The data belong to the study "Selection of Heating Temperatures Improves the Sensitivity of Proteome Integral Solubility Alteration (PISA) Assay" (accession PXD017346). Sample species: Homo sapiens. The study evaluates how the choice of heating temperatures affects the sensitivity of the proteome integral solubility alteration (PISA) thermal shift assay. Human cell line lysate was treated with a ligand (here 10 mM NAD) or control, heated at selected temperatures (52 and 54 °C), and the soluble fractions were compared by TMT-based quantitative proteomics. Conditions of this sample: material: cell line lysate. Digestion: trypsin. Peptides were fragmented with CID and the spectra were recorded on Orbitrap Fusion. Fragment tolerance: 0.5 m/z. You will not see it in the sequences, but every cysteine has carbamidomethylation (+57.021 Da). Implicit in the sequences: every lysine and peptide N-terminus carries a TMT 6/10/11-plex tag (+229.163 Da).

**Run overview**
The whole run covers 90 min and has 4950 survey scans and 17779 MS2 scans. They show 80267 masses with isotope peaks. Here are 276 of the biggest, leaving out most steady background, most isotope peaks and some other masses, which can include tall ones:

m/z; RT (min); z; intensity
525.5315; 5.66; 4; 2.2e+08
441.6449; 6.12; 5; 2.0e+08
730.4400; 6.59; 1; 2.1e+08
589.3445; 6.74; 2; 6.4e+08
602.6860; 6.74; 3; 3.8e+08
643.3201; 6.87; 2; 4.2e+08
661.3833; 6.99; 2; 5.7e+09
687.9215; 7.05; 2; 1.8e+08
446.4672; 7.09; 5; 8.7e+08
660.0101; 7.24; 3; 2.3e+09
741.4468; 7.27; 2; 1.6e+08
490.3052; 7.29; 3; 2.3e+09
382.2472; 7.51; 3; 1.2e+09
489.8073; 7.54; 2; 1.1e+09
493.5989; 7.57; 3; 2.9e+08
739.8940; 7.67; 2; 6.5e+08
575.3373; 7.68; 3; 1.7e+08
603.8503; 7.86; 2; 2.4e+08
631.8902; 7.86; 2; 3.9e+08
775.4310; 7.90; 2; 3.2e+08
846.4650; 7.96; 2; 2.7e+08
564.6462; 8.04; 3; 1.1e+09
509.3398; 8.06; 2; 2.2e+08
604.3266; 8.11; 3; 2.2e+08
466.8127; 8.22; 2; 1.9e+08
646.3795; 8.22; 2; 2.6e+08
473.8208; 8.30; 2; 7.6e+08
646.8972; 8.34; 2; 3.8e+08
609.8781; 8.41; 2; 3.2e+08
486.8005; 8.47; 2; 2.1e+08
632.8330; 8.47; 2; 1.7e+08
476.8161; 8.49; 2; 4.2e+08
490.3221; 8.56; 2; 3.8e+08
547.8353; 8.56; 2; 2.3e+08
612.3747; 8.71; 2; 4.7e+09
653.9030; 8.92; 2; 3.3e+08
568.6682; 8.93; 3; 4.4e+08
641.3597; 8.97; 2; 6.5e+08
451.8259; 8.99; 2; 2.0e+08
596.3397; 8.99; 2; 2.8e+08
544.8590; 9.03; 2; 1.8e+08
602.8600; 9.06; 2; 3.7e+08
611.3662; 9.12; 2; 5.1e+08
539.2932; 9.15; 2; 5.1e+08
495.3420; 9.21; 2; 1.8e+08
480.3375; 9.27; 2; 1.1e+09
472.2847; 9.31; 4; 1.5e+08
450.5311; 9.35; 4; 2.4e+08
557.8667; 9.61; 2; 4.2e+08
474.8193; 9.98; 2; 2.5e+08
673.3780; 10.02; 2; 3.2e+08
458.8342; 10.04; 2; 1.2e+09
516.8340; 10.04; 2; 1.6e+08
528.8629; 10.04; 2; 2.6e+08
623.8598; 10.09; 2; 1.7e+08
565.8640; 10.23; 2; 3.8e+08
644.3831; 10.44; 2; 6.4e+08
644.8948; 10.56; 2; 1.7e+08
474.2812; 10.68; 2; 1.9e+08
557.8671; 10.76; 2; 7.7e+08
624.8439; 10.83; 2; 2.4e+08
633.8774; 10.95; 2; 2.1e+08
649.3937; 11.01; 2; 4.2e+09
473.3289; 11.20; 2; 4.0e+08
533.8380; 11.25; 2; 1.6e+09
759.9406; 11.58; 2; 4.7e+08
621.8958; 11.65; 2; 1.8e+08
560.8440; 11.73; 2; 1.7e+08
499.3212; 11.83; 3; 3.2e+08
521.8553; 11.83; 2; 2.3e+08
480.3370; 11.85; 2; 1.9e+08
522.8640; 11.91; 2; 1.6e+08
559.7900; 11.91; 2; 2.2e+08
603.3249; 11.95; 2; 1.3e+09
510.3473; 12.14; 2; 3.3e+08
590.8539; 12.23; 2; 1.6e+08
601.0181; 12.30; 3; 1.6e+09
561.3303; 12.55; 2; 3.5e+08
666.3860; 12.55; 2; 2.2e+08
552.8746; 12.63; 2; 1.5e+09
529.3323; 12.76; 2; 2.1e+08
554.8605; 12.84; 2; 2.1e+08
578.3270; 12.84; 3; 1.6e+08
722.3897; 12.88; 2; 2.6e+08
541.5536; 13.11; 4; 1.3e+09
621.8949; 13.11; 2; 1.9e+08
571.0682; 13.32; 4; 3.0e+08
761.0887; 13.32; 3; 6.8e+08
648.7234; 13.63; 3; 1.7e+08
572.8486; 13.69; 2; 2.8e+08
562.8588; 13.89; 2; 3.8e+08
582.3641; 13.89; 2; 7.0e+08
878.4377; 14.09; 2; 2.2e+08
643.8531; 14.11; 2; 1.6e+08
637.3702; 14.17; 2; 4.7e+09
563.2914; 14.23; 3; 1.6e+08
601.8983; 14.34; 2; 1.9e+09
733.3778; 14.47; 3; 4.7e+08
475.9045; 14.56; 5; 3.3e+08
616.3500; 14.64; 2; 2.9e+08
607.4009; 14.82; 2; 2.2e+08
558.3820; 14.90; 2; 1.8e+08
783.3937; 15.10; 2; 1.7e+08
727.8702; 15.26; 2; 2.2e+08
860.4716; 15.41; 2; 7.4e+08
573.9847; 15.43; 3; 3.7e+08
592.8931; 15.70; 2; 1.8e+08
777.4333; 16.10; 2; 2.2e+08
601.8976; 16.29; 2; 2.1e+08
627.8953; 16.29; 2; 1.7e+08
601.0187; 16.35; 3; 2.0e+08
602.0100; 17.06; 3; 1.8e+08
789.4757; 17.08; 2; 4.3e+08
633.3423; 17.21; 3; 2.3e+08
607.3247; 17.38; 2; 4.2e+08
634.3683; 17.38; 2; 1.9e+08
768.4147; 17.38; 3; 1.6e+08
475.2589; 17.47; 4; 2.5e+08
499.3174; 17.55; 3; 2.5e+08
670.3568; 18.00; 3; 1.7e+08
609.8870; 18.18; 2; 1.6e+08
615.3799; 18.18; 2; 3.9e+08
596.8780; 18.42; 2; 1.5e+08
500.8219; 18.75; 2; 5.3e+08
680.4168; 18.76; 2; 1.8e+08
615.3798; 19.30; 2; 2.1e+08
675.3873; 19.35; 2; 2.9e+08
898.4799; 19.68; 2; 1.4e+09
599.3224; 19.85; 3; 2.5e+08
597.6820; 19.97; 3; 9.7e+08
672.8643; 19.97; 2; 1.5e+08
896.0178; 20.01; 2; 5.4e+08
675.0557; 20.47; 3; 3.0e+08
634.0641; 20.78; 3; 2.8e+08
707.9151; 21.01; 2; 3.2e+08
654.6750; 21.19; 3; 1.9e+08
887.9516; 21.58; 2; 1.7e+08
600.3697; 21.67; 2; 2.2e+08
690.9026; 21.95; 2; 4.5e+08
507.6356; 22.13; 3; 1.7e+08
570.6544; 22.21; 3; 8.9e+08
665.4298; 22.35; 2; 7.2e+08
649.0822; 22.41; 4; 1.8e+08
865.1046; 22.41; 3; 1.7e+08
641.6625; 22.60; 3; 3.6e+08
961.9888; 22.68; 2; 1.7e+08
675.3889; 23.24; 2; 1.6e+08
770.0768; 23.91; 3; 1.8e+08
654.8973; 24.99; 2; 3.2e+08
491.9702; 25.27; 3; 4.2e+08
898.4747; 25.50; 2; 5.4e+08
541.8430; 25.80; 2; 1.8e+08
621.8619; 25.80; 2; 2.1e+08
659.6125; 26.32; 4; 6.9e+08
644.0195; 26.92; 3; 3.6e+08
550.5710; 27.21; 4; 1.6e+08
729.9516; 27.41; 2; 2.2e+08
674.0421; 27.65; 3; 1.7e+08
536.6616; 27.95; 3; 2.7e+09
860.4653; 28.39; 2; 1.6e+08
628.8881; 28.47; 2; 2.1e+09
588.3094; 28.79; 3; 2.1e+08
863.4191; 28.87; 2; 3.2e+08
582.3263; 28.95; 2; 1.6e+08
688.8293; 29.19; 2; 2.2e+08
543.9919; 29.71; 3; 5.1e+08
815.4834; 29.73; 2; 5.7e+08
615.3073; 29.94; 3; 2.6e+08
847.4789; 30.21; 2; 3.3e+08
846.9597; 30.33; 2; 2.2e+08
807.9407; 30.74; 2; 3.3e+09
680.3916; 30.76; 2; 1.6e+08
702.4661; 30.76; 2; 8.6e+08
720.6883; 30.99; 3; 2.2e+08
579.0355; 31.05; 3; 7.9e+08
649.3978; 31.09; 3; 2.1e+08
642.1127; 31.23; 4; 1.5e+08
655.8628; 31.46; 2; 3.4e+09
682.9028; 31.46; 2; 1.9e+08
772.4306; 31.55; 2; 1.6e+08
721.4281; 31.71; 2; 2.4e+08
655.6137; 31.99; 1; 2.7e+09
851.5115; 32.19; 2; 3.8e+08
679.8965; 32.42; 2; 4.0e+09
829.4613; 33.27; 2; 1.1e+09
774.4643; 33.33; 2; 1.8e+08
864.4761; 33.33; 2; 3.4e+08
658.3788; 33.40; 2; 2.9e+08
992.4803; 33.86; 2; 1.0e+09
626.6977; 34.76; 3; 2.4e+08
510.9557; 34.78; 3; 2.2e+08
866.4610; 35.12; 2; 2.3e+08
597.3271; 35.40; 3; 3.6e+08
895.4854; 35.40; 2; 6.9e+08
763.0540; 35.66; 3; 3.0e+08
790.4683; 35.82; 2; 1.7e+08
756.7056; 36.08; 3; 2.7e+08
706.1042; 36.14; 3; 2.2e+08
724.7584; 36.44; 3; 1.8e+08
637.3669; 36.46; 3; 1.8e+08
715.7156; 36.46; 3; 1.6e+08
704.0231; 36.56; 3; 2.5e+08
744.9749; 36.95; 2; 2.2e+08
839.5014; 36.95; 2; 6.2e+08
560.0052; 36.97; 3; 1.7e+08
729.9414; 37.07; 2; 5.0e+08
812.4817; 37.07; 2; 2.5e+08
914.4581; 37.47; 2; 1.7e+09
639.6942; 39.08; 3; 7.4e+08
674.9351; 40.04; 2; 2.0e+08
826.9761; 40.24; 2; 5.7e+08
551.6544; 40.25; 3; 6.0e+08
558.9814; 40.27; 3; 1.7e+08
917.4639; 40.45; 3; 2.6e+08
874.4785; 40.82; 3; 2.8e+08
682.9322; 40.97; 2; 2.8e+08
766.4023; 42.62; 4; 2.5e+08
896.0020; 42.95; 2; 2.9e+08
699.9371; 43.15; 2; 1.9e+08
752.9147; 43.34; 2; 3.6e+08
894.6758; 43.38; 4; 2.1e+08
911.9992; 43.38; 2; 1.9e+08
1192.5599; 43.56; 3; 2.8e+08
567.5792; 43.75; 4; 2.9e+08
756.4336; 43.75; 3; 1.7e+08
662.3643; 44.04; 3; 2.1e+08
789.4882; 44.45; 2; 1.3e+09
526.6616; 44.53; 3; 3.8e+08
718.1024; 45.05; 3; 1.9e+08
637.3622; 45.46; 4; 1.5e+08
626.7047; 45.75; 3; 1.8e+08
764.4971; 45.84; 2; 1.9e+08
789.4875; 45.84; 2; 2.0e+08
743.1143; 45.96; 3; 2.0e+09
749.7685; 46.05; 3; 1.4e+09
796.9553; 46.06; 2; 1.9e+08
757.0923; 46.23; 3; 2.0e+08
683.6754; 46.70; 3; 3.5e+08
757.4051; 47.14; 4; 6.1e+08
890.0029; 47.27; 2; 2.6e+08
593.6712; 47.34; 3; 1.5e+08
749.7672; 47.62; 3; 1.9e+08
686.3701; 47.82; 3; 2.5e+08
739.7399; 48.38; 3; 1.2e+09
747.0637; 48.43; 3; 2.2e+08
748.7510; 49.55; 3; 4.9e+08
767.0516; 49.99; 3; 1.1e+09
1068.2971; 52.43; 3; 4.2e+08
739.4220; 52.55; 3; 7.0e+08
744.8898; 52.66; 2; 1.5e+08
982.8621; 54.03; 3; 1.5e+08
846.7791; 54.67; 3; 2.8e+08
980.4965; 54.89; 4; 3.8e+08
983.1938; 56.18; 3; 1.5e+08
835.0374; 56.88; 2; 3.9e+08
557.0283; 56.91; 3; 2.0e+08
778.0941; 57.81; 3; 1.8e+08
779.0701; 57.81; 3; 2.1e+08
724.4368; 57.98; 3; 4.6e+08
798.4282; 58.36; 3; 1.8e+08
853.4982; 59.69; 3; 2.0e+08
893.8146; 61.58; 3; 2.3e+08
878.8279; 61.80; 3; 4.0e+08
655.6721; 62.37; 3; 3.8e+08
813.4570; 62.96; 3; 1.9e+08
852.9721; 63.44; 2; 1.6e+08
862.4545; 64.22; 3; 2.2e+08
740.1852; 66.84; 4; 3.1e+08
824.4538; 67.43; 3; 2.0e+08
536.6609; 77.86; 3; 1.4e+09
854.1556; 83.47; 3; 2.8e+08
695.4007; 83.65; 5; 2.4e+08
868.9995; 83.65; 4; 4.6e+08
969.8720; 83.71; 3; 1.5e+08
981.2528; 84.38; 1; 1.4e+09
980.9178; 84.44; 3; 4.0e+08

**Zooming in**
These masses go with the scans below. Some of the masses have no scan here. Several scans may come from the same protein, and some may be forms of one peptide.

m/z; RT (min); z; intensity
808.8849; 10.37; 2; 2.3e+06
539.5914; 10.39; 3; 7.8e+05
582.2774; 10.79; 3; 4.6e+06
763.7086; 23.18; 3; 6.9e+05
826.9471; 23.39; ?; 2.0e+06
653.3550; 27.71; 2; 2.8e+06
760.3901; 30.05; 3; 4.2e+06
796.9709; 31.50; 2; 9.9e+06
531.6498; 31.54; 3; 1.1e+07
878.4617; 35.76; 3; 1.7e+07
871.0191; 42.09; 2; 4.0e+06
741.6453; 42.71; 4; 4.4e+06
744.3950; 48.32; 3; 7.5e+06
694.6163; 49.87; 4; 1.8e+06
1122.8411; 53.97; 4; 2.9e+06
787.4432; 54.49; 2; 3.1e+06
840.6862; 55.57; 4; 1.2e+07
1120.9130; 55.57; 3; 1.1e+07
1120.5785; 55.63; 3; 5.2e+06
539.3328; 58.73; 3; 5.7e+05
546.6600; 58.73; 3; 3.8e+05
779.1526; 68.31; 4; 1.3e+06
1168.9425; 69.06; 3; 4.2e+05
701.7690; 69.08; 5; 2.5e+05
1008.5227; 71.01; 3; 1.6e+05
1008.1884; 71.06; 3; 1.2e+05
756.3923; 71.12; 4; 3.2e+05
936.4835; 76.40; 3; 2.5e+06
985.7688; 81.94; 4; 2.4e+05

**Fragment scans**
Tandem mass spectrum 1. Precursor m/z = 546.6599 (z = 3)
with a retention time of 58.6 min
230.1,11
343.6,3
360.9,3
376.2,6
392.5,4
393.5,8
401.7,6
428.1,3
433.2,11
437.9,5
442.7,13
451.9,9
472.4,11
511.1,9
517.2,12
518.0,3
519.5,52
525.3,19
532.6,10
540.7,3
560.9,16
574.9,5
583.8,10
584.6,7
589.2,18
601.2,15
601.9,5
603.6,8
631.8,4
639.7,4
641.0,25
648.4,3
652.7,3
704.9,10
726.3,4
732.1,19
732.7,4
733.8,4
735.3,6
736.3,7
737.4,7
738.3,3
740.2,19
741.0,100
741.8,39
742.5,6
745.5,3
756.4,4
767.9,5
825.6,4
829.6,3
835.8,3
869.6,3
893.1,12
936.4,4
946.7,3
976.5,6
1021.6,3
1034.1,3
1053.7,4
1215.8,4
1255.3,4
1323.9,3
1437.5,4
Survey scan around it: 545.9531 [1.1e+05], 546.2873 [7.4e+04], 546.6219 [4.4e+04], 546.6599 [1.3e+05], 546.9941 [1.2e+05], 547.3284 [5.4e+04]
Best candidate: no confident match

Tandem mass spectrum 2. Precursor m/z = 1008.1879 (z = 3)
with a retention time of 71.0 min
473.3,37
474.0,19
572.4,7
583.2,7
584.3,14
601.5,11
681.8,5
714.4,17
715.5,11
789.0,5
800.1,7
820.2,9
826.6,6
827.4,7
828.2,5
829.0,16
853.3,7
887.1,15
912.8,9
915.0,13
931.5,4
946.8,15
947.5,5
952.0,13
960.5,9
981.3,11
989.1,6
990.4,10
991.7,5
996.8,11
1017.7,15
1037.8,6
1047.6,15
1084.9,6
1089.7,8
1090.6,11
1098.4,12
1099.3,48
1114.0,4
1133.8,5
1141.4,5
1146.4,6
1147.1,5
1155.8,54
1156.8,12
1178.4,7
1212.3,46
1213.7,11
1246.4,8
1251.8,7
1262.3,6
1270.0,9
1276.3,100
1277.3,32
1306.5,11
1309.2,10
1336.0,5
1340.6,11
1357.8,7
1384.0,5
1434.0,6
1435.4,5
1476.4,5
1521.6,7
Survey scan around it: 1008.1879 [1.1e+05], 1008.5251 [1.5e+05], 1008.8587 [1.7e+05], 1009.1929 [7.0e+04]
Best candidate: DSVTSPDMDEITHDFLYILQPK
Estimated probability: 98%
Peak assignments: 473.3 (y2), 714.4 (y4), 887.1 (b14++), 584.3 (y3-NH3), 1098.4 (b17++), 601.5 (y3), 981.3 (y14++), 1306.5 (b10), 990.4 (y6), 960.5 (b15++), 1246.4 (y19++), 827.4 (y5), 931.5 (b7)

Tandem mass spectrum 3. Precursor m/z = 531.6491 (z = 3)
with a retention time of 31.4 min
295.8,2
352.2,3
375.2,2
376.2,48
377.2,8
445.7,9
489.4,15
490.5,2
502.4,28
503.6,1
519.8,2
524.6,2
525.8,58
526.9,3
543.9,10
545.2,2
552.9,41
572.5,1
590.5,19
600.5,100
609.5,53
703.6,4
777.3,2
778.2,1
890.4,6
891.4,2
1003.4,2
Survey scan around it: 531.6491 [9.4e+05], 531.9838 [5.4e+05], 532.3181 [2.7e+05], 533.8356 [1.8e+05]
Best candidate: EGETMILTLK
Estimated probability: 99%
Peak assignments: 600.5 (b9-H2O++), 525.8 (precursor-H2O+++), 609.5 (b9++), 376.2 (y1), 552.9 (b8++), 502.4 (b7++), 590.5 (y3), 489.4 (y2), 543.9 (b8-H2O++), 445.7 (b6++), 377.2 (y1 isotope), 890.4 (b6), 703.6 (y4), 352.2 (y4++), 777.3 (b5), 295.8 (y3++), 1003.4 (b7), 490.5 (y2 isotope), 891.4 (b6 isotope), 778.2 (b5 isotope)

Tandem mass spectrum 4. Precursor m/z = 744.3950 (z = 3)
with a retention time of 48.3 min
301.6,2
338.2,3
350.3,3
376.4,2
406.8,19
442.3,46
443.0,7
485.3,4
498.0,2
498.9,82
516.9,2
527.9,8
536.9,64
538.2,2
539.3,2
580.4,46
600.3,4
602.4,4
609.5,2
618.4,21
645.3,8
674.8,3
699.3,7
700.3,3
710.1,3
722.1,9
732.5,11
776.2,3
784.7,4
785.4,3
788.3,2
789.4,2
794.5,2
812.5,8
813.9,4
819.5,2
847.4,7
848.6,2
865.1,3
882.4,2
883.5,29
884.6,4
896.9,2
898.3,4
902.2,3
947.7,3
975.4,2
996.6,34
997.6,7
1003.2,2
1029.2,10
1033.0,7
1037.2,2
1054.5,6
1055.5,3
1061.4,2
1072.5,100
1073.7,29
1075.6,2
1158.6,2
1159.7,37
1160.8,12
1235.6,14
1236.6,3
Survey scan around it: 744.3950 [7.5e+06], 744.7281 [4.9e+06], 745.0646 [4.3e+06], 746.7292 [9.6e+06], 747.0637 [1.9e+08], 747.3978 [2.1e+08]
Best candidate: EQLVLALYPQTTCFYR
Estimated probability: 99%
Peak assignments: 1072.5 (y8), 498.9 (b7++), 536.9 (y8++), 442.3 (b6++), 580.4 (b8++), 1159.7 (b8), 996.6 (b7), 1073.7 (y8 isotope), 883.5 (b6), 618.4 (y9++), 406.8 (b5++), 1235.6 (y9), 1160.8 (b8 isotope), 1029.2 (b15++), 527.9 (y8-H2O++), 812.5 (b5), 645.3 (y4), 699.3 (b4), 847.4 (y6), 997.6 (b7 isotope), 1054.5 (y8-H2O), 485.3 (y3), 600.3 (b3), 884.6 (b6 isotope), 674.8 (y10++), 1236.6 (y9 isotope), 338.2 (y2), 700.3 (b4 isotope), 947.7 (b14++), 848.6 (y6 isotope), 975.4 (y7)

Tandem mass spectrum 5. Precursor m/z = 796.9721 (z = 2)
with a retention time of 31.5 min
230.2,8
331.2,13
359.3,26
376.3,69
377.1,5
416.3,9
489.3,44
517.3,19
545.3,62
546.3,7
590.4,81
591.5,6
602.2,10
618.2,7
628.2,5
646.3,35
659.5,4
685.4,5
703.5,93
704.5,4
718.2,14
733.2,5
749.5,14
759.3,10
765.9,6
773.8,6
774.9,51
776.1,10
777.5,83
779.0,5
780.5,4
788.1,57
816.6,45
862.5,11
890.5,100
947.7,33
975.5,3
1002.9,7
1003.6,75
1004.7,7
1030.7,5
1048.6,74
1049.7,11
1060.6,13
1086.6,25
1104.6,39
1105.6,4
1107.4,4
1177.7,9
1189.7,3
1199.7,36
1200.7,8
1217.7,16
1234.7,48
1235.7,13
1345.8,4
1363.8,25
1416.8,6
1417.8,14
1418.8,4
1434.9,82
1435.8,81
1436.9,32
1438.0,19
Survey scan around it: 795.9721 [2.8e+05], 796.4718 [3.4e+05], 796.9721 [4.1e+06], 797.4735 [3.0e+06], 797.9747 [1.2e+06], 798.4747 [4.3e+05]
The same neutral mass as scan 3, at another charge and at about the same time. The peaks in common include that scan's b5, b6, b7, y1, y2, y3 and y4.
Best candidate: EGETMILTLK
Estimated probability: 99%
Peak assignments: 890.5 (b6), 703.5 (y4), 777.5 (b5), 590.4 (y3), 1003.6 (b7), 1048.6 (y7), 376.3 (y1), 545.3 (b3), 788.1 (precursor-H2O++), 1234.7 (y9), 816.6 (y5), 489.3 (y2), 1104.6 (b8), 1199.7 (b9-H2O), 646.3 (b4), 947.7 (y6), 359.3 (b1), 1086.6 (b8-H2O), 517.3 (a3), 1217.7 (b9), 1235.7 (y9 isotope), 331.2 (a1), 862.5 (a6), 1049.7 (y7 isotope), 759.3 (b5-H2O), 1177.7 (y8), 416.3 (b2), 546.3 (b3 isotope), 1004.7 (b7 isotope), 591.5 (y3 isotope), 1030.7 (y7-H2O), 377.1 (y1 isotope), 685.4 (y4-H2O), 704.5 (y4 isotope), 1105.6 (b8 isotope), 975.5 (a7), 1189.7 (a9)

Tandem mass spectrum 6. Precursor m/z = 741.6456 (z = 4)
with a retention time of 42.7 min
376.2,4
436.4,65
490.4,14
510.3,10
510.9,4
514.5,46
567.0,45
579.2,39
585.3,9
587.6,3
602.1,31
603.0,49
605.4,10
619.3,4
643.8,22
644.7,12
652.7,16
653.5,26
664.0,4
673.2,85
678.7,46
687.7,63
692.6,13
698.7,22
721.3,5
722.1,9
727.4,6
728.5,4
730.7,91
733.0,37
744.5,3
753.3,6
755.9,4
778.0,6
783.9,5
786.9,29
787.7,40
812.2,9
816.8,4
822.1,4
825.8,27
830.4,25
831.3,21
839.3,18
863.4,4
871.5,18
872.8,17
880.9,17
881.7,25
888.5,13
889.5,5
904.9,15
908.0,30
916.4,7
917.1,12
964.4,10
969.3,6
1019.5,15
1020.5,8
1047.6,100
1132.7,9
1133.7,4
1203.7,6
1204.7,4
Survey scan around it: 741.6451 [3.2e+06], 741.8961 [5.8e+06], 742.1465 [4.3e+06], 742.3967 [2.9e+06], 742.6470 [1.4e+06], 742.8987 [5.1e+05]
Best candidate: EIISSEMLATSIDGMERPGNLNK
Estimated probability: 99%
Peak assignments: 730.7 (y11++), 673.2 (y10++), 436.4 (y6++), 687.7 (b11-H2O++), 514.5 (y7++), 579.2 (y8++), 786.9 (y12++), 871.5 (y6), 839.3 (b14++), 880.9 (y14++), 1019.5 (b7), 904.9 (b15++), 490.4 (y2), 888.5 (b6), 585.3 (b3), 1132.7 (b8), 1020.5 (b7 isotope), 916.4 (y15++), 778.0 (y12-H2O++), 1203.7 (b9), 969.3 (b16++), 889.5 (b6 isotope), 1133.7 (b8 isotope), 376.2 (y1), 1204.7 (b9 isotope)

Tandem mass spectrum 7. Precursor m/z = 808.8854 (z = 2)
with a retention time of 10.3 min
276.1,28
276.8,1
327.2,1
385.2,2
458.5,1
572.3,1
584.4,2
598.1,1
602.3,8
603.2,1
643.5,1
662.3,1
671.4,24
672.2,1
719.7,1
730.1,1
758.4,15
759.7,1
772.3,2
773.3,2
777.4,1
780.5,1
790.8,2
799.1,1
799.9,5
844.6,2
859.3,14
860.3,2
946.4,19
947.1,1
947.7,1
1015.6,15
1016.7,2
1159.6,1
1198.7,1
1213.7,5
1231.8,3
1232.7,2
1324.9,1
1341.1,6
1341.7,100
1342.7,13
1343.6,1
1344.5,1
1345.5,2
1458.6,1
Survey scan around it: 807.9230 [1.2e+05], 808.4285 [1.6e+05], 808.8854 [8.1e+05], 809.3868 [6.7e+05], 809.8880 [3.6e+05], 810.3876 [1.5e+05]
Best candidate: EVNVSPCPTQPC
Estimated probability: 99%
Peak assignments: 1341.7 (b10), 276.1 (y2), 671.4 (b4), 946.4 (y8), 758.4 (b5), 1015.6 (b7), 859.3 (y7), 1342.7 (b10 isotope), 602.3 (y5), 799.9 (precursor-H2O++), 1213.7 (b9), 1016.7 (b7 isotope), 584.4 (y5-H2O), 860.3 (y7 isotope), 603.2 (y5 isotope), 672.2 (b4 isotope)

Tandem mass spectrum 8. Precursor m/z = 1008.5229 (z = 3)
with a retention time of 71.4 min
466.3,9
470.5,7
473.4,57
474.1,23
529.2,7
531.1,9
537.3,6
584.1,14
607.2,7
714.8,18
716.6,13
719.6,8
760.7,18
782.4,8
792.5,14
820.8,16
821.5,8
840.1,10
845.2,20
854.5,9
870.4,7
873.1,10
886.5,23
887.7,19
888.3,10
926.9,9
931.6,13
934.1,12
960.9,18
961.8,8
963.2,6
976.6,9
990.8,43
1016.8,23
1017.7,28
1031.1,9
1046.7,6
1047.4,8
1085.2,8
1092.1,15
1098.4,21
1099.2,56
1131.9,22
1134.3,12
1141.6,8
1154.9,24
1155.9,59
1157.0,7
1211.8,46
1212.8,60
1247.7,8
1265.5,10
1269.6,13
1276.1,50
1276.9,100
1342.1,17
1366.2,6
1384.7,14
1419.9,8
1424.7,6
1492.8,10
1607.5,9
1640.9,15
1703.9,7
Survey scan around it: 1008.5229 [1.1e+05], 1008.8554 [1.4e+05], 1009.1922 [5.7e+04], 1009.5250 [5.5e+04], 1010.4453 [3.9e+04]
Best candidate: DSVTSPDMDEITHDFLYILQPK at M+1
Estimated probability: 99%
Peak assignments: 473.4 (y2), 1276.1 (b20++), 1211.8 (b19++), 990.8 (y6), 1098.4 (b17++), 960.9 (b15++), 714.8 (y4), 820.8 (b13-H2O++), 931.6 (b7), 1419.9 (b11), 719.6 (b5), 1046.7 (y15++)

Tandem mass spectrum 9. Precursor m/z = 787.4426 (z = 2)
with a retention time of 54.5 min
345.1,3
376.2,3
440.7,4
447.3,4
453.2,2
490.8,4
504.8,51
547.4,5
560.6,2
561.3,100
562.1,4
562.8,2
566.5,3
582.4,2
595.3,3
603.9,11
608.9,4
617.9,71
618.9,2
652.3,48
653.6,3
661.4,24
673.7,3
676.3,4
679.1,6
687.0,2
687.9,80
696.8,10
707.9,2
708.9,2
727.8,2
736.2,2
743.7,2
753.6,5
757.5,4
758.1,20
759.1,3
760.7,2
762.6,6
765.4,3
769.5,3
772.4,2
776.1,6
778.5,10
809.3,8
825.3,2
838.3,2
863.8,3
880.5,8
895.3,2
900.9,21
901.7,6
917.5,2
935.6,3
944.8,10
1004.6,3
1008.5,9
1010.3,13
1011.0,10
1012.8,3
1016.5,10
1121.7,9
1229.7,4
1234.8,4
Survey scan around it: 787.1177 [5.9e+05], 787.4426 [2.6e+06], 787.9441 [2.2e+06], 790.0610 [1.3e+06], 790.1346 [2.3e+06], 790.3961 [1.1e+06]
Best candidate: DIHTLAQLISAY
Estimated probability: 99%
Peak assignments: 561.3 (b8++), 687.9 (b11-H2O++), 617.9 (b9++), 504.8 (b7++), 661.4 (b10++), 778.5 (precursor-H2O++), 1008.5 (b7), 1121.7 (b8), 880.5 (b6), 809.3 (b5), 1234.8 (b9), 1229.7 (y11), 676.3 (y6-H2O), 595.3 (b3), 765.4 (y7), 566.5 (y5), 345.1 (b1), 453.2 (y4)

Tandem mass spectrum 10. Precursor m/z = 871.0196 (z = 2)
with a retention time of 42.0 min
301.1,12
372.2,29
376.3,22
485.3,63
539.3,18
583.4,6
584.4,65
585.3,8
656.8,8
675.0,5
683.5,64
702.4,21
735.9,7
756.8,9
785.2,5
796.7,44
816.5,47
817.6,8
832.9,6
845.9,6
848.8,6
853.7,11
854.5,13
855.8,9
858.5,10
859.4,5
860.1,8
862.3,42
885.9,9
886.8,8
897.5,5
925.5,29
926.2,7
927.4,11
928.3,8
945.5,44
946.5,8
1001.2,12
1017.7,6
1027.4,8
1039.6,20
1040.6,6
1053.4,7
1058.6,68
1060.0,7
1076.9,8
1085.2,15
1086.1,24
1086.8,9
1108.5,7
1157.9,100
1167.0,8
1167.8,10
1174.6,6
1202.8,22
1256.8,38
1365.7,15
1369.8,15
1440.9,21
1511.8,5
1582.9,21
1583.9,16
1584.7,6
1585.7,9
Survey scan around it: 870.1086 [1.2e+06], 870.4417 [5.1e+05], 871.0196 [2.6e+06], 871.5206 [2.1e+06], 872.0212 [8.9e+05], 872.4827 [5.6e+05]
Best candidate: AALVVLENYYK
Estimated probability: 99%
Peak assignments: 1157.9 (y7), 1058.6 (y6), 584.4 (b4), 683.5 (b5), 485.3 (b3), 816.5 (y4), 796.7 (b6), 945.5 (y5), 862.3 (precursor-H2O++), 1256.8 (y8), 925.5 (b7), 372.2 (b2), 1202.8 (b9), 376.3 (y1), 702.4 (y3), 1440.9 (y10), 1039.6 (b8), 539.3 (y2), 1369.8 (y9), 1365.7 (b10), 301.1 (b1), 946.5 (y5 isotope), 585.3 (b4 isotope), 817.6 (y4 isotope)

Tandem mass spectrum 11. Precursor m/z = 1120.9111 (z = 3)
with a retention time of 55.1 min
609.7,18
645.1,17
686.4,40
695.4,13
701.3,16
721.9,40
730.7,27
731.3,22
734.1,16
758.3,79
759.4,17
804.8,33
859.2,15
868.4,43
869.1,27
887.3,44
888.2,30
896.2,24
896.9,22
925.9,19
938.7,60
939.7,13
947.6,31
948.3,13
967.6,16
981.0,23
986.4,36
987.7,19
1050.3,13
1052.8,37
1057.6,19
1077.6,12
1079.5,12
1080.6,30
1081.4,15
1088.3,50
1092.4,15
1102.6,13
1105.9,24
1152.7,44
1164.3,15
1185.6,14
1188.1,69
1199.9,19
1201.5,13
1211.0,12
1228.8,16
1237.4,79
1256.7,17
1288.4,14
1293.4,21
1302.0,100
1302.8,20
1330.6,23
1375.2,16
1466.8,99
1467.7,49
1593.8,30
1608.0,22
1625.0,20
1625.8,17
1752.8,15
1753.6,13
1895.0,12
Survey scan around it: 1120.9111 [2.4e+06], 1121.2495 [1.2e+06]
Best candidate: DVVFNYLHATAFQGTPLAQAVEGPSENVR at M+1
Estimated probability: 40%
Next best: DVVFNYLHATAFQGTPLAQ[Deamidated]AVEGPSENVR (15%); DVVFNYLHATAFQ[Deamidated]GTPLAQAVEGPSENVR (5%)
Peak assignments under the best match: 1302.0 (b22++), 1466.8 (y14), 758.3 (y7), 1237.4 (b21++), 1188.1 (b20++ or y23-H2O++), 938.7 (b15-H2O++), 1088.3 (b18++), 1467.7 (y14 isotope), 887.3 (y8), 1052.8 (b17++), 986.4 (y9), 947.6 (b15++), 1593.8 (b28++), 888.2 (y8 isotope), 1080.6 (b7), 1330.6 (b23++), 731.3 (b11++), 1608.0 (b12), 896.9 (b14++), 1625.0 (y16), 1057.6 (y10), 609.7 (b8++), 759.4 (y7 isotope), 1625.8 (y16 isotope), 645.1 (b9++), 1256.7 (y12), 734.1 (y14++), 967.6 (b6), 701.3 (y6), 1752.8 (y17), 1185.6 (y11), 1753.6 (y17 isotope), 695.4 (b10++)

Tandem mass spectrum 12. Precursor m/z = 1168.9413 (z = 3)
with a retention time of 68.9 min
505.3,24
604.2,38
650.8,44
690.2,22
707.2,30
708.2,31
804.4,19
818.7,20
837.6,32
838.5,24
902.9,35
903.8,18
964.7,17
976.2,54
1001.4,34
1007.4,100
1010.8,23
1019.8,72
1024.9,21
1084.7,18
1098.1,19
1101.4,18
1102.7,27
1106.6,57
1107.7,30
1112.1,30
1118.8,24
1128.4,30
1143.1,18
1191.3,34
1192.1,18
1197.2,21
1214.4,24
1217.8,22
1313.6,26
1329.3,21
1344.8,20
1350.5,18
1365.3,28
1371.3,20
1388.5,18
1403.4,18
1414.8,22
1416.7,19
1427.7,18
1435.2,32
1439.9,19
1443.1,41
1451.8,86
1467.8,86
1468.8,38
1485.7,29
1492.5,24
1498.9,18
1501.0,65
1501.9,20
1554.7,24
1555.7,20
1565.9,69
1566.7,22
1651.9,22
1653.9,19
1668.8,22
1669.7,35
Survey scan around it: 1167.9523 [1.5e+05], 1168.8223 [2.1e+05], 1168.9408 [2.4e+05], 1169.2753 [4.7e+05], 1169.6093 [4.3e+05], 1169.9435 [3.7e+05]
Best candidate: HFTNETLLDILFYNSPTYCQTIVEK
Estimated probability: 99%
Peak assignments: 1467.8 (y10), 1019.8 (b15++), 1501.0 (b23++), 1106.6 (y7), 976.2 (b14++), 650.8 (b9++), 1468.8 (y10 isotope), 604.2 (y3), 1191.3 (b18-H2O++), 837.6 (b12++), 1107.7 (y7 isotope), 707.2 (b10++), 1118.8 (b17++), 505.3 (y2), 1554.7 (y11), 1668.8 (y12), 1555.7 (y11 isotope), 818.7 (y5), 1498.9 (a11)

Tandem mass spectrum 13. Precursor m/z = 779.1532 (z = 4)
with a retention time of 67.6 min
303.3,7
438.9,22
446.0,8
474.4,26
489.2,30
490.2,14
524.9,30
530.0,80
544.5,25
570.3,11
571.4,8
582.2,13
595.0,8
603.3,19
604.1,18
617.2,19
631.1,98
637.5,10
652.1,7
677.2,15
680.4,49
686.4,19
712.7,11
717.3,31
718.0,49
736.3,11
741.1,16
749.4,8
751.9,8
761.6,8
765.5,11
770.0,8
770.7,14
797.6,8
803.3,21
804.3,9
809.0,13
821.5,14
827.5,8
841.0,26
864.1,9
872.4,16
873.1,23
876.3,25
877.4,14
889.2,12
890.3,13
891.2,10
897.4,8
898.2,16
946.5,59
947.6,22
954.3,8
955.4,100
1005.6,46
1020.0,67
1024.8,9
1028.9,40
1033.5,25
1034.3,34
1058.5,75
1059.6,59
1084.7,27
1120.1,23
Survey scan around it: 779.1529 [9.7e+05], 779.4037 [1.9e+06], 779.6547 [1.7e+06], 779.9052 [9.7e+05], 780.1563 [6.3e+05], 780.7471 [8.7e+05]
Best candidate: SEIAFVATGTNLSLQFFPASWQGEQR
Estimated probability: 99%
Peak assignments: 955.4 (b16++), 530.0 (y9++), 1058.5 (y9), 1059.6 (y9 isotope), 1028.9 (b17++), 489.2 (y4), 841.0 (y14++), 876.3 (b6), 1033.5 (y18++), 803.3 (y6), 617.2 (y5), 603.3 (y10++), 872.4 (y7-H2O or b15-H2O++), 741.1 (y12++), 877.4 (b6 isotope), 890.3 (y7), 891.2 (y7 isotope), 804.3 (y6 isotope), 797.6 (y13++), 897.4 (y15++), 751.9 (b13-H2O++), 954.3 (y16++), 749.4 (a5), 303.3 (y2)

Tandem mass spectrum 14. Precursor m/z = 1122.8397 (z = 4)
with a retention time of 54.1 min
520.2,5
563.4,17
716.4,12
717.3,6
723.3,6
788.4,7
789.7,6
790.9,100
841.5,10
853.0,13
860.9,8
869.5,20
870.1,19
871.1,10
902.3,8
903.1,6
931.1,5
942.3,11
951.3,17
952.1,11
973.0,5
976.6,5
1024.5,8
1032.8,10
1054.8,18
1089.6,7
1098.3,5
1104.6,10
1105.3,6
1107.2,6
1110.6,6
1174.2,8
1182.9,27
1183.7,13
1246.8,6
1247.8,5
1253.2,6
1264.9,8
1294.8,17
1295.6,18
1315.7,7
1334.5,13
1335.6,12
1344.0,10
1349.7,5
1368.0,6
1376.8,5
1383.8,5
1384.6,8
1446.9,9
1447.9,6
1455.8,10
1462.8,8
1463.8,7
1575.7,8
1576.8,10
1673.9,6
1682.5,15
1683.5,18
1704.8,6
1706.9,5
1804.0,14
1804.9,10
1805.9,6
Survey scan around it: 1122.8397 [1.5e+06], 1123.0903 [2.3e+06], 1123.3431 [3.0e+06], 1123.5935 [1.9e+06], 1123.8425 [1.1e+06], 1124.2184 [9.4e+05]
Best candidate: EFLDLEQSGTLLEVGTYEGNYYGTPKPPSQPVSGK
Estimated probability: 99%
Peak assignments: 790.9 (y11++), 1182.9 (y18++), 869.5 (y13++), 563.4 (y9++), 951.3 (y14++), 1294.8 (b21++), 1682.5 (b26++), 1804.0 (b14), 853.0 (b13++), 716.4 (y5), 1032.8 (y15++), 1804.9 (b14 isotope), 1104.6 (b7), 1462.8 (b11), 1575.7 (b12), 1089.6 (y16++), 1463.8 (b11 isotope), 1704.8 (b13), 717.3 (y5 isotope), 520.2 (y3), 1349.7 (b10), 976.6 (b6), 1383.8 (y22-H2O++)

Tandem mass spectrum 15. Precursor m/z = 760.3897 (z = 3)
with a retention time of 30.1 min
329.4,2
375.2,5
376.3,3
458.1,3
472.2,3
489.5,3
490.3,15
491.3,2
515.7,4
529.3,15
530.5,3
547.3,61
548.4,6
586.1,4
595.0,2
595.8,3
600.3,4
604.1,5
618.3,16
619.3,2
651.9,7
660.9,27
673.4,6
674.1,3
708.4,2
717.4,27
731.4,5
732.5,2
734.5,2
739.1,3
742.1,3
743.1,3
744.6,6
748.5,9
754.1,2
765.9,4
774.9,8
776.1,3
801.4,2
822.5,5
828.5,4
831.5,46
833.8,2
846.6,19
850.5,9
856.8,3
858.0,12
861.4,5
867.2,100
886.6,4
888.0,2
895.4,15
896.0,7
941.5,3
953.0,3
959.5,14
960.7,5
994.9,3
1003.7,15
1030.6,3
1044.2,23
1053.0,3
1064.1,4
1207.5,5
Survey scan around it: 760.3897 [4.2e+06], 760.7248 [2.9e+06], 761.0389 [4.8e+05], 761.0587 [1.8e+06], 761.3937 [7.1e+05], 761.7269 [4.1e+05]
Best candidate: VEAGSSTSGSDIIDLAGDTVR
Estimated probability: 99%
Peak assignments: 867.2 (b16++), 547.3 (y5), 831.5 (b15++), 717.4 (b13++), 660.9 (b12++), 1044.2 (b20-H2O++), 846.6 (y8), 618.3 (y6), 1003.7 (b19++), 895.4 (b17++), 490.3 (y4), 529.3 (b3), 959.5 (y9), 858.0 (b16-H2O++), 774.9 (b14++), 548.4 (y5 isotope), 673.4 (b5), 731.4 (y7), 960.7 (y9 isotope), 375.2 (y3), 861.4 (b7), 1207.5 (b11), 828.5 (y8-H2O), 600.3 (y6-H2O), 1053.0 (b20++), 941.5 (y9-H2O), 953.0 (b18++), 732.5 (y7 isotope), 619.3 (y6 isotope), 491.3 (y4 isotope)

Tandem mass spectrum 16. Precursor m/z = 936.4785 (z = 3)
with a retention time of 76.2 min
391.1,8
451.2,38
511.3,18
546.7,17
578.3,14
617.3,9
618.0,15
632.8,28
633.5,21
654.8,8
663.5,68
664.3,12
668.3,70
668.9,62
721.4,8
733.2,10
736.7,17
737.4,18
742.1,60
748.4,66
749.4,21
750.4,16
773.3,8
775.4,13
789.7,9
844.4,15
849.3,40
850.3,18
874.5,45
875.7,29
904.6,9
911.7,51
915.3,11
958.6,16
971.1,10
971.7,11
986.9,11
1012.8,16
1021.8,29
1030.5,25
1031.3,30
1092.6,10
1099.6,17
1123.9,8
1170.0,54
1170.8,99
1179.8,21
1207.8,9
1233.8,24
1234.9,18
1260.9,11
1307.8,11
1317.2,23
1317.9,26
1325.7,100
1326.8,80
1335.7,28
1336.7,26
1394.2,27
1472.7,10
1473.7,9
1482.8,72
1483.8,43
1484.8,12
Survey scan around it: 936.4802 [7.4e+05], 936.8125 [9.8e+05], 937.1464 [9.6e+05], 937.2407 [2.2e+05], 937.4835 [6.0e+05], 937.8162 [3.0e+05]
Best candidate: TSLLMVFADGAFPESYTPTVFER
Estimated probability: 99%
Peak assignments: 1325.7 (y11), 1326.8 (y11 isotope), 1482.8 (b12), 668.3 (b11++), 663.5 (y11++), 748.4 (y6), 742.1 (b12++), 874.5 (b6), 1483.8 (b12 isotope), 849.3 (y7), 451.2 (y3), 1335.7 (b11), 1336.7 (b11 isotope), 1030.5 (b17++), 1317.2 (b22++), 749.4 (y6 isotope), 850.3 (y7 isotope), 736.7 (y12++), 1099.6 (y9), 958.6 (y17-H2O++), 775.4 (b5), 971.1 (b16-H2O++), 1092.6 (b8), 1472.7 (y12), 1473.7 (y12 isotope)

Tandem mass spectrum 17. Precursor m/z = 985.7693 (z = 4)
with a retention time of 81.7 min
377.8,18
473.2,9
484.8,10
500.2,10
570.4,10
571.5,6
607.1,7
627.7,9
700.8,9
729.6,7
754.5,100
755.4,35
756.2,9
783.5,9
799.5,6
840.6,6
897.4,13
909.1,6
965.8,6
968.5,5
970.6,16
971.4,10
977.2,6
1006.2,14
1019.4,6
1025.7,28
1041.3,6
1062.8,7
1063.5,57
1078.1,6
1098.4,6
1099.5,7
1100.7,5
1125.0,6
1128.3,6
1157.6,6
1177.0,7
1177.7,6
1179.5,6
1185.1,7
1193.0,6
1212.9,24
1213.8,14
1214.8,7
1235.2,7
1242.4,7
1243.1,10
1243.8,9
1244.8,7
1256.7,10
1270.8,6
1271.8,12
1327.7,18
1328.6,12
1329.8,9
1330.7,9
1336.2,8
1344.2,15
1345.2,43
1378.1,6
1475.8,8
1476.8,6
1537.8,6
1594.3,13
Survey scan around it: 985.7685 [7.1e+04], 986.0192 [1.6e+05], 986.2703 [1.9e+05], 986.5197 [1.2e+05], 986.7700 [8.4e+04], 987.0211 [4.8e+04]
Best candidate: QLQAINAMIDPDGTLEALNNMGFPSAMLPSPPK
Estimated probability: 90%
Peak assignments: 754.5 (y5), 755.4 (y5 isotope), 377.8 (y5++), 1327.7 (b10), 970.6 (b16++), 1344.2 (b23++), 1006.2 (b17++), 897.4 (b6), 1594.3 (b28++), 1328.6 (b10 isotope), 570.4 (y3), 484.8 (b7++), 783.5 (b5), 700.8 (y11++), 473.2 (y2), 627.7 (y10++), 1062.8 (b18++), 729.6 (y12++), 1099.5 (b8), 1270.8 (b22++), 909.1 (y15++), 965.8 (y16++), 968.5 (b7)

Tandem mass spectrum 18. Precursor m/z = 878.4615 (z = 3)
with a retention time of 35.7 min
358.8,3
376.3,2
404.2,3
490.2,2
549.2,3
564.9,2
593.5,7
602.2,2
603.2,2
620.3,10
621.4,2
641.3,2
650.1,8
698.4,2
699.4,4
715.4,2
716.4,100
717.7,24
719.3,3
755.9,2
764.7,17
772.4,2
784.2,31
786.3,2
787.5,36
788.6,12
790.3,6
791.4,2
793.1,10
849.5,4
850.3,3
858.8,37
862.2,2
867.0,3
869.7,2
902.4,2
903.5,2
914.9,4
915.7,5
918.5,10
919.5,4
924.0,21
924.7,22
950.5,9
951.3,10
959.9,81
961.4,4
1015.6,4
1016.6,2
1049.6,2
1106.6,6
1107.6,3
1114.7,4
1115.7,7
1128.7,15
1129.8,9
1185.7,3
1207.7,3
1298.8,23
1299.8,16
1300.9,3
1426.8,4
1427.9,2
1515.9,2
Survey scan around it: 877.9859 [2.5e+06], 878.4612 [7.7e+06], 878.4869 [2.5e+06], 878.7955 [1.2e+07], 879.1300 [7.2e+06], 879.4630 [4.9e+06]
Best candidate: SSPGTQDLLGIQTGMMAPENK
Estimated probability: 99%
Peak assignments: 716.4 (y4), 959.9 (b17++), 858.8 (b15++), 787.5 (y5 or b6), 784.2 (b14-H2O++), 1298.8 (b11), 924.0 (y15++ or b16++), 764.7 (b13++), 1299.8 (b11 isotope), 1128.7 (b9), 793.1 (b14++), 918.5 (y6), 950.5 (b17-H2O++), 650.1 (b11++), 593.5 (b10++), 1115.7 (y19++), 1106.6 (y8), 919.5 (y6 isotope), 849.5 (b15-H2O++), 699.4 (y4-NH3), 1015.6 (b8), 1426.8 (b12), 1185.7 (b10), 404.2 (b2), 1107.6 (y8 isotope), 1207.7 (y9), 358.8 (y4++), 1427.9 (b12 isotope), 1049.6 (y7), 1016.6 (b8 isotope), 902.4 (b7)

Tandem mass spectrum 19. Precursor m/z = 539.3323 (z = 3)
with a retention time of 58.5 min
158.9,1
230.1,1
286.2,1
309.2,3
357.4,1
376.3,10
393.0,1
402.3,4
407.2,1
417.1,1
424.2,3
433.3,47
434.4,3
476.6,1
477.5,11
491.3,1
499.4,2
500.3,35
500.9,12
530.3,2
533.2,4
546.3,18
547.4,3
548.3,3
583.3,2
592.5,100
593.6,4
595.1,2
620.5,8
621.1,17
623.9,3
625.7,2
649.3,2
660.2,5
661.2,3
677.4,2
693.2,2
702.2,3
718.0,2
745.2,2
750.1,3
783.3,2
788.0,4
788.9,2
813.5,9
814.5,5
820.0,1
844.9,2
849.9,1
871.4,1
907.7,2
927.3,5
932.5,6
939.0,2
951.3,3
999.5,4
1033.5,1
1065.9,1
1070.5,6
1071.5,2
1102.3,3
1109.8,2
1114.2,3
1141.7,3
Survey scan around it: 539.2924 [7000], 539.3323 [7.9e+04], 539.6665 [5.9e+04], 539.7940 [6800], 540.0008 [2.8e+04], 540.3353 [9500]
Best candidate: LEELVWAIGK
Estimated probability: 99%
Peak assignments: 592.5 (b8++), 433.3 (y2), 500.3 (b6++), 546.3 (y3), 621.1 (b9++), 376.3 (y1), 813.5 (b5), 1070.5 (b7), 814.5 (b5 isotope), 402.3 (y5++), 999.5 (b6), 547.4 (y3 isotope), 309.2 (y4++), 434.4 (y2 isotope), 1071.5 (b7 isotope)

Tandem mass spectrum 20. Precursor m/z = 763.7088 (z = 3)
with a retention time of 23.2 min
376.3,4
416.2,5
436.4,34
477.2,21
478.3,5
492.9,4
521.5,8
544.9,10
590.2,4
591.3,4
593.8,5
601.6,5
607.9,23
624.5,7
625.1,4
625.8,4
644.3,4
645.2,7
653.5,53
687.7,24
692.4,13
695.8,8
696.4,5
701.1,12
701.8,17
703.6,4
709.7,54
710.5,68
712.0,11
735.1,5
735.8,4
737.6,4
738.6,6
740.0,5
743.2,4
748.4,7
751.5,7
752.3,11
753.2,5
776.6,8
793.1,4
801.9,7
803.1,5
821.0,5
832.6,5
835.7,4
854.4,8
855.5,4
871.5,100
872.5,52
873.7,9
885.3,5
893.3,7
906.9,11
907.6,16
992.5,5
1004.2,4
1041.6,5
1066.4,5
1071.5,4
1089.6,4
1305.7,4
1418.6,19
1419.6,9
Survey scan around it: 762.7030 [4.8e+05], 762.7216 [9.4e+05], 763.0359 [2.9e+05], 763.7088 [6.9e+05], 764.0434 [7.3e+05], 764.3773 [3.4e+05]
Best candidate: WSSSPENACGLPSPISTNR
Estimated probability: 90%
Peak assignments: 871.5 (y8), 709.7 (b11++), 653.5 (b10++), 872.5 (y8 isotope), 436.4 (y8++), 687.7 (y6), 477.2 (y4), 1418.6 (b11), 701.1 (b11-H2O++), 906.9 (b15++), 544.9 (b8++), 1419.6 (b11 isotope), 521.5 (y10++), 854.4 (y8-NH3), 801.9 (b13++), 601.6 (y11++), 478.3 (y4 isotope), 416.2 (b1), 1041.6 (y10), 1305.7 (b10), 492.9 (y9++), 1071.5 (b8-NH3), 855.5 (y8-NH3 isotope)

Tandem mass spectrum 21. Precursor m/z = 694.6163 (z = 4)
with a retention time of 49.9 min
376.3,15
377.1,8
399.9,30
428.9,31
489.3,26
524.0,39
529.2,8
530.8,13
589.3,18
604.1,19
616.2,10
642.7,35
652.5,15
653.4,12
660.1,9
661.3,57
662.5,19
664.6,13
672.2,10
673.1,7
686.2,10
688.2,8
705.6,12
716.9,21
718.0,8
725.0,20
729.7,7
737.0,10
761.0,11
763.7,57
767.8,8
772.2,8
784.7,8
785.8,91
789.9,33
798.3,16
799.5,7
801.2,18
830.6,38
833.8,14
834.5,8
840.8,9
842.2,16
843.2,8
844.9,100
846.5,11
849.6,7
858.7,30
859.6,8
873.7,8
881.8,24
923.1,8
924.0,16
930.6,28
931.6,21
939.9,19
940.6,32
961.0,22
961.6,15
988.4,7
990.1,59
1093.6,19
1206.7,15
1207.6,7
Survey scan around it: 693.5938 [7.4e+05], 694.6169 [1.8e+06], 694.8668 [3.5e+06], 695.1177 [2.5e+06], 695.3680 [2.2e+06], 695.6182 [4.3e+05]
Best candidate: MLDVLEYIHENEYVHGDIK
Estimated probability: 99%
Peak assignments: 785.8 (y11++), 661.3 (y4), 524.0 (y11+++), 858.7 (b12++), 399.9 (y5++), 930.6 (b6), 489.3 (y2), 931.6 (b6 isotope), 716.9 (y10++), 725.0 (b16+++), 662.5 (y4 isotope), 1093.6 (b7), 939.9 (b13++), 589.3 (b3), 798.3 (y5), 842.2 (y12++), 652.5 (y9++), 376.3 (y1), 1206.7 (b8), 530.8 (y7++), 737.0 (b10++), 672.2 (b9++), 616.2 (y13+++), 688.2 (b4), 729.7 (y16+++), 988.4 (y14++), 849.6 (b12-H2O++), 799.5 (y5 isotope), 1207.6 (b8 isotope)

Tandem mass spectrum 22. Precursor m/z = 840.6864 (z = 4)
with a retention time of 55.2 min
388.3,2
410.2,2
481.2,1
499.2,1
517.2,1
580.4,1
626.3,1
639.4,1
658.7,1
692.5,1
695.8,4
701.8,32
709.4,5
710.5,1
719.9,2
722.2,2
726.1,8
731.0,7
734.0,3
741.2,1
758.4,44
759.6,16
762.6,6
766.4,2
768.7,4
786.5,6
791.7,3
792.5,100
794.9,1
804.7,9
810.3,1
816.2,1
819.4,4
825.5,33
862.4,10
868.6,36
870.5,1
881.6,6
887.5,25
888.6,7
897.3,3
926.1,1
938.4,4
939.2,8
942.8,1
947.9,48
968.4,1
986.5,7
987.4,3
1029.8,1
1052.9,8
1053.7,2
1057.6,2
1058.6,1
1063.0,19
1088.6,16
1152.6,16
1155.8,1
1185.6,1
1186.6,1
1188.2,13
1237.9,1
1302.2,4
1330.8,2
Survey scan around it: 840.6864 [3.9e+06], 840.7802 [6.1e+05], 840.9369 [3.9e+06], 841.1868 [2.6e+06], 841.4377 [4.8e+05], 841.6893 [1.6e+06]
Best candidate: DVVFNYLHATAFQGTPLAQAVEGPSENVR
Estimated probability: 99%
Peak assignments: 947.9 (b15++), 758.4 (y7), 868.6 (b13++), 887.5 (y8), 1063.0 (y21-H2O++), 1052.9 (b17++), 986.5 (y9), 888.6 (y8 isotope), 731.0 (b11++), 786.5 (b5-H2O), 987.4 (y9 isotope), 734.0 (y14++), 897.3 (b14++), 1057.6 (y10), 1058.6 (y10 isotope)

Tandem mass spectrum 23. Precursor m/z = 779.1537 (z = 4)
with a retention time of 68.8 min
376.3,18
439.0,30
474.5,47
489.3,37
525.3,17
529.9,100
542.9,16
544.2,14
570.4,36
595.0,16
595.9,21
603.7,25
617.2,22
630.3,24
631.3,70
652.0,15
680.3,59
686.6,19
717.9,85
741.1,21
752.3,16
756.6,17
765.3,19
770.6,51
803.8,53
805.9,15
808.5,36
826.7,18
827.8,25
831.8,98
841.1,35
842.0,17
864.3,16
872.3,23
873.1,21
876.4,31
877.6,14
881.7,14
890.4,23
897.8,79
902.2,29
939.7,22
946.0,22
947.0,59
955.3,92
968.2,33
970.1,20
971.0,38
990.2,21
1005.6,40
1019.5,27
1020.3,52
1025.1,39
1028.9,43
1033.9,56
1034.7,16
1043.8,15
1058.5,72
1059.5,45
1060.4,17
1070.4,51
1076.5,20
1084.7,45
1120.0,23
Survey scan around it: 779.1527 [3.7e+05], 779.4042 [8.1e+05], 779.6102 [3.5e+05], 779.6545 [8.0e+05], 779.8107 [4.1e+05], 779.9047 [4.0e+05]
Same precursor as scan 13. Recurring here: scan 13's y5, y7, y9, y9++, y12++, y14++, y15++ and y18++.
Best candidate: SEIAFVATGTNLSLQFFPASWQGEQR
Estimated probability: 99%
Peak assignments: 529.9 (y9++), 955.3 (b16++), 897.8 (y15++), 1058.5 (y9), 1033.9 (y18++), 1059.5 (y9 isotope), 1028.9 (b17++), 489.3 (y4), 841.1 (y14++), 876.4 (b6), 630.3 (b4), 890.4 (y7), 1120.0 (y20++), 617.2 (y5), 741.1 (y12++), 881.7 (b15++)

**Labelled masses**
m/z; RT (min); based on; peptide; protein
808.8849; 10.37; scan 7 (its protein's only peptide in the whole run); EVNVSPCPTQPC; NPC2 (rests on one peptide)
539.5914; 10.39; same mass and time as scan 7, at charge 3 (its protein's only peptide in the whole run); EVNVSPCPTQPC; NPC2 (rests on one peptide)
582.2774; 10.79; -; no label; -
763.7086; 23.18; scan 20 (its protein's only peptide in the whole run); WSSSPENACGLPSPISTNR; MAP7D3 (rests on one peptide)
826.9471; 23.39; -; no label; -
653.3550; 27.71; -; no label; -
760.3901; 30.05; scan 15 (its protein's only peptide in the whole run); VEAGSSTSGSDIIDLAGDTVR; CAPN15 (rests on one peptide)
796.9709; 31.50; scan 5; EGETMILTLK; SART1
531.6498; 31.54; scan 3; EGETMILTLK; SART1
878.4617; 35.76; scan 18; SSPGTQDLLGIQTGMMAPENK; CEP170
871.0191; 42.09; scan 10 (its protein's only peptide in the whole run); AALVVLENYYK; VANGL1 (rests on one peptide)
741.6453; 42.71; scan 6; EIISSEMLATSIDGMERPGNLNK; AFTPH
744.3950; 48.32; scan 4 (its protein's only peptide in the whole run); EQLVLALYPQTTCFYR; SGF29 (rests on one peptide)
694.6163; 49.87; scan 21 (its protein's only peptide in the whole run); MLDVLEYIHENEYVHGDIK; VRK2 (rests on one peptide)
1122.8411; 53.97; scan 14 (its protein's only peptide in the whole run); EFLDLEQSGTLLEVGTYEGNYYGTPKPPSQPVSGK; MAGI1 (rests on one peptide)
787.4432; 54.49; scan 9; DIHTLAQLISAY; SRP72
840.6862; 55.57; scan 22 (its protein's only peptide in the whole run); DVVFNYLHATAFQGTPLAQAVEGPSENVR; UQCRC1 (rests on one peptide)
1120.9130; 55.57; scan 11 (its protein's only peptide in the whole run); DVVFNYLHATAFQGTPLAQAVEGPSENVR at M+1 (only a guess); UQCRC1, if the peptide is right (rests on one peptide)
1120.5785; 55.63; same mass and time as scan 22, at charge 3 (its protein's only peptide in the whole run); DVVFNYLHATAFQGTPLAQAVEGPSENVR; UQCRC1 (rests on one peptide)
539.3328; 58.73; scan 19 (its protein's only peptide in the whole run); LEELVWAIGK; DIS3L (rests on one peptide)
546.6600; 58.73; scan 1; no label; -
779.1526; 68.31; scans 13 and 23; SEIAFVATGTNLSLQFFPASWQGEQR; CBFB (or a close relative)
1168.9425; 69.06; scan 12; HFTNETLLDILFYNSPTYCQTIVEK; SEC23IP
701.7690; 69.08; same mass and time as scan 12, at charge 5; HFTNETLLDILFYNSPTYCQTIVEK; SEC23IP
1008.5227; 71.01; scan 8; DSVTSPDMDEITHDFLYILQPK at M+1; GAPVD1
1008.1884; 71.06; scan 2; DSVTSPDMDEITHDFLYILQPK; GAPVD1
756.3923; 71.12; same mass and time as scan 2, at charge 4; DSVTSPDMDEITHDFLYILQPK; GAPVD1
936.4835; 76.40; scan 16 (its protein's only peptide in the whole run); TSLLMVFADGAFPESYTPTVFER; RHOD (rests on one peptide)
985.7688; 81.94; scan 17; QLQAINAMIDPDGTLEALNNMGFPSAMLPSPPK; CEP170 (or a close relative)

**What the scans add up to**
- Scans 17 and 18: 2 peptides of Centrosomal protein of 170 kDa (CEP170, Q5SW79). These scans cover residues 312-332 and 1486-1518 of its 1584 residues. 1 of the peptides could also come from a close relative.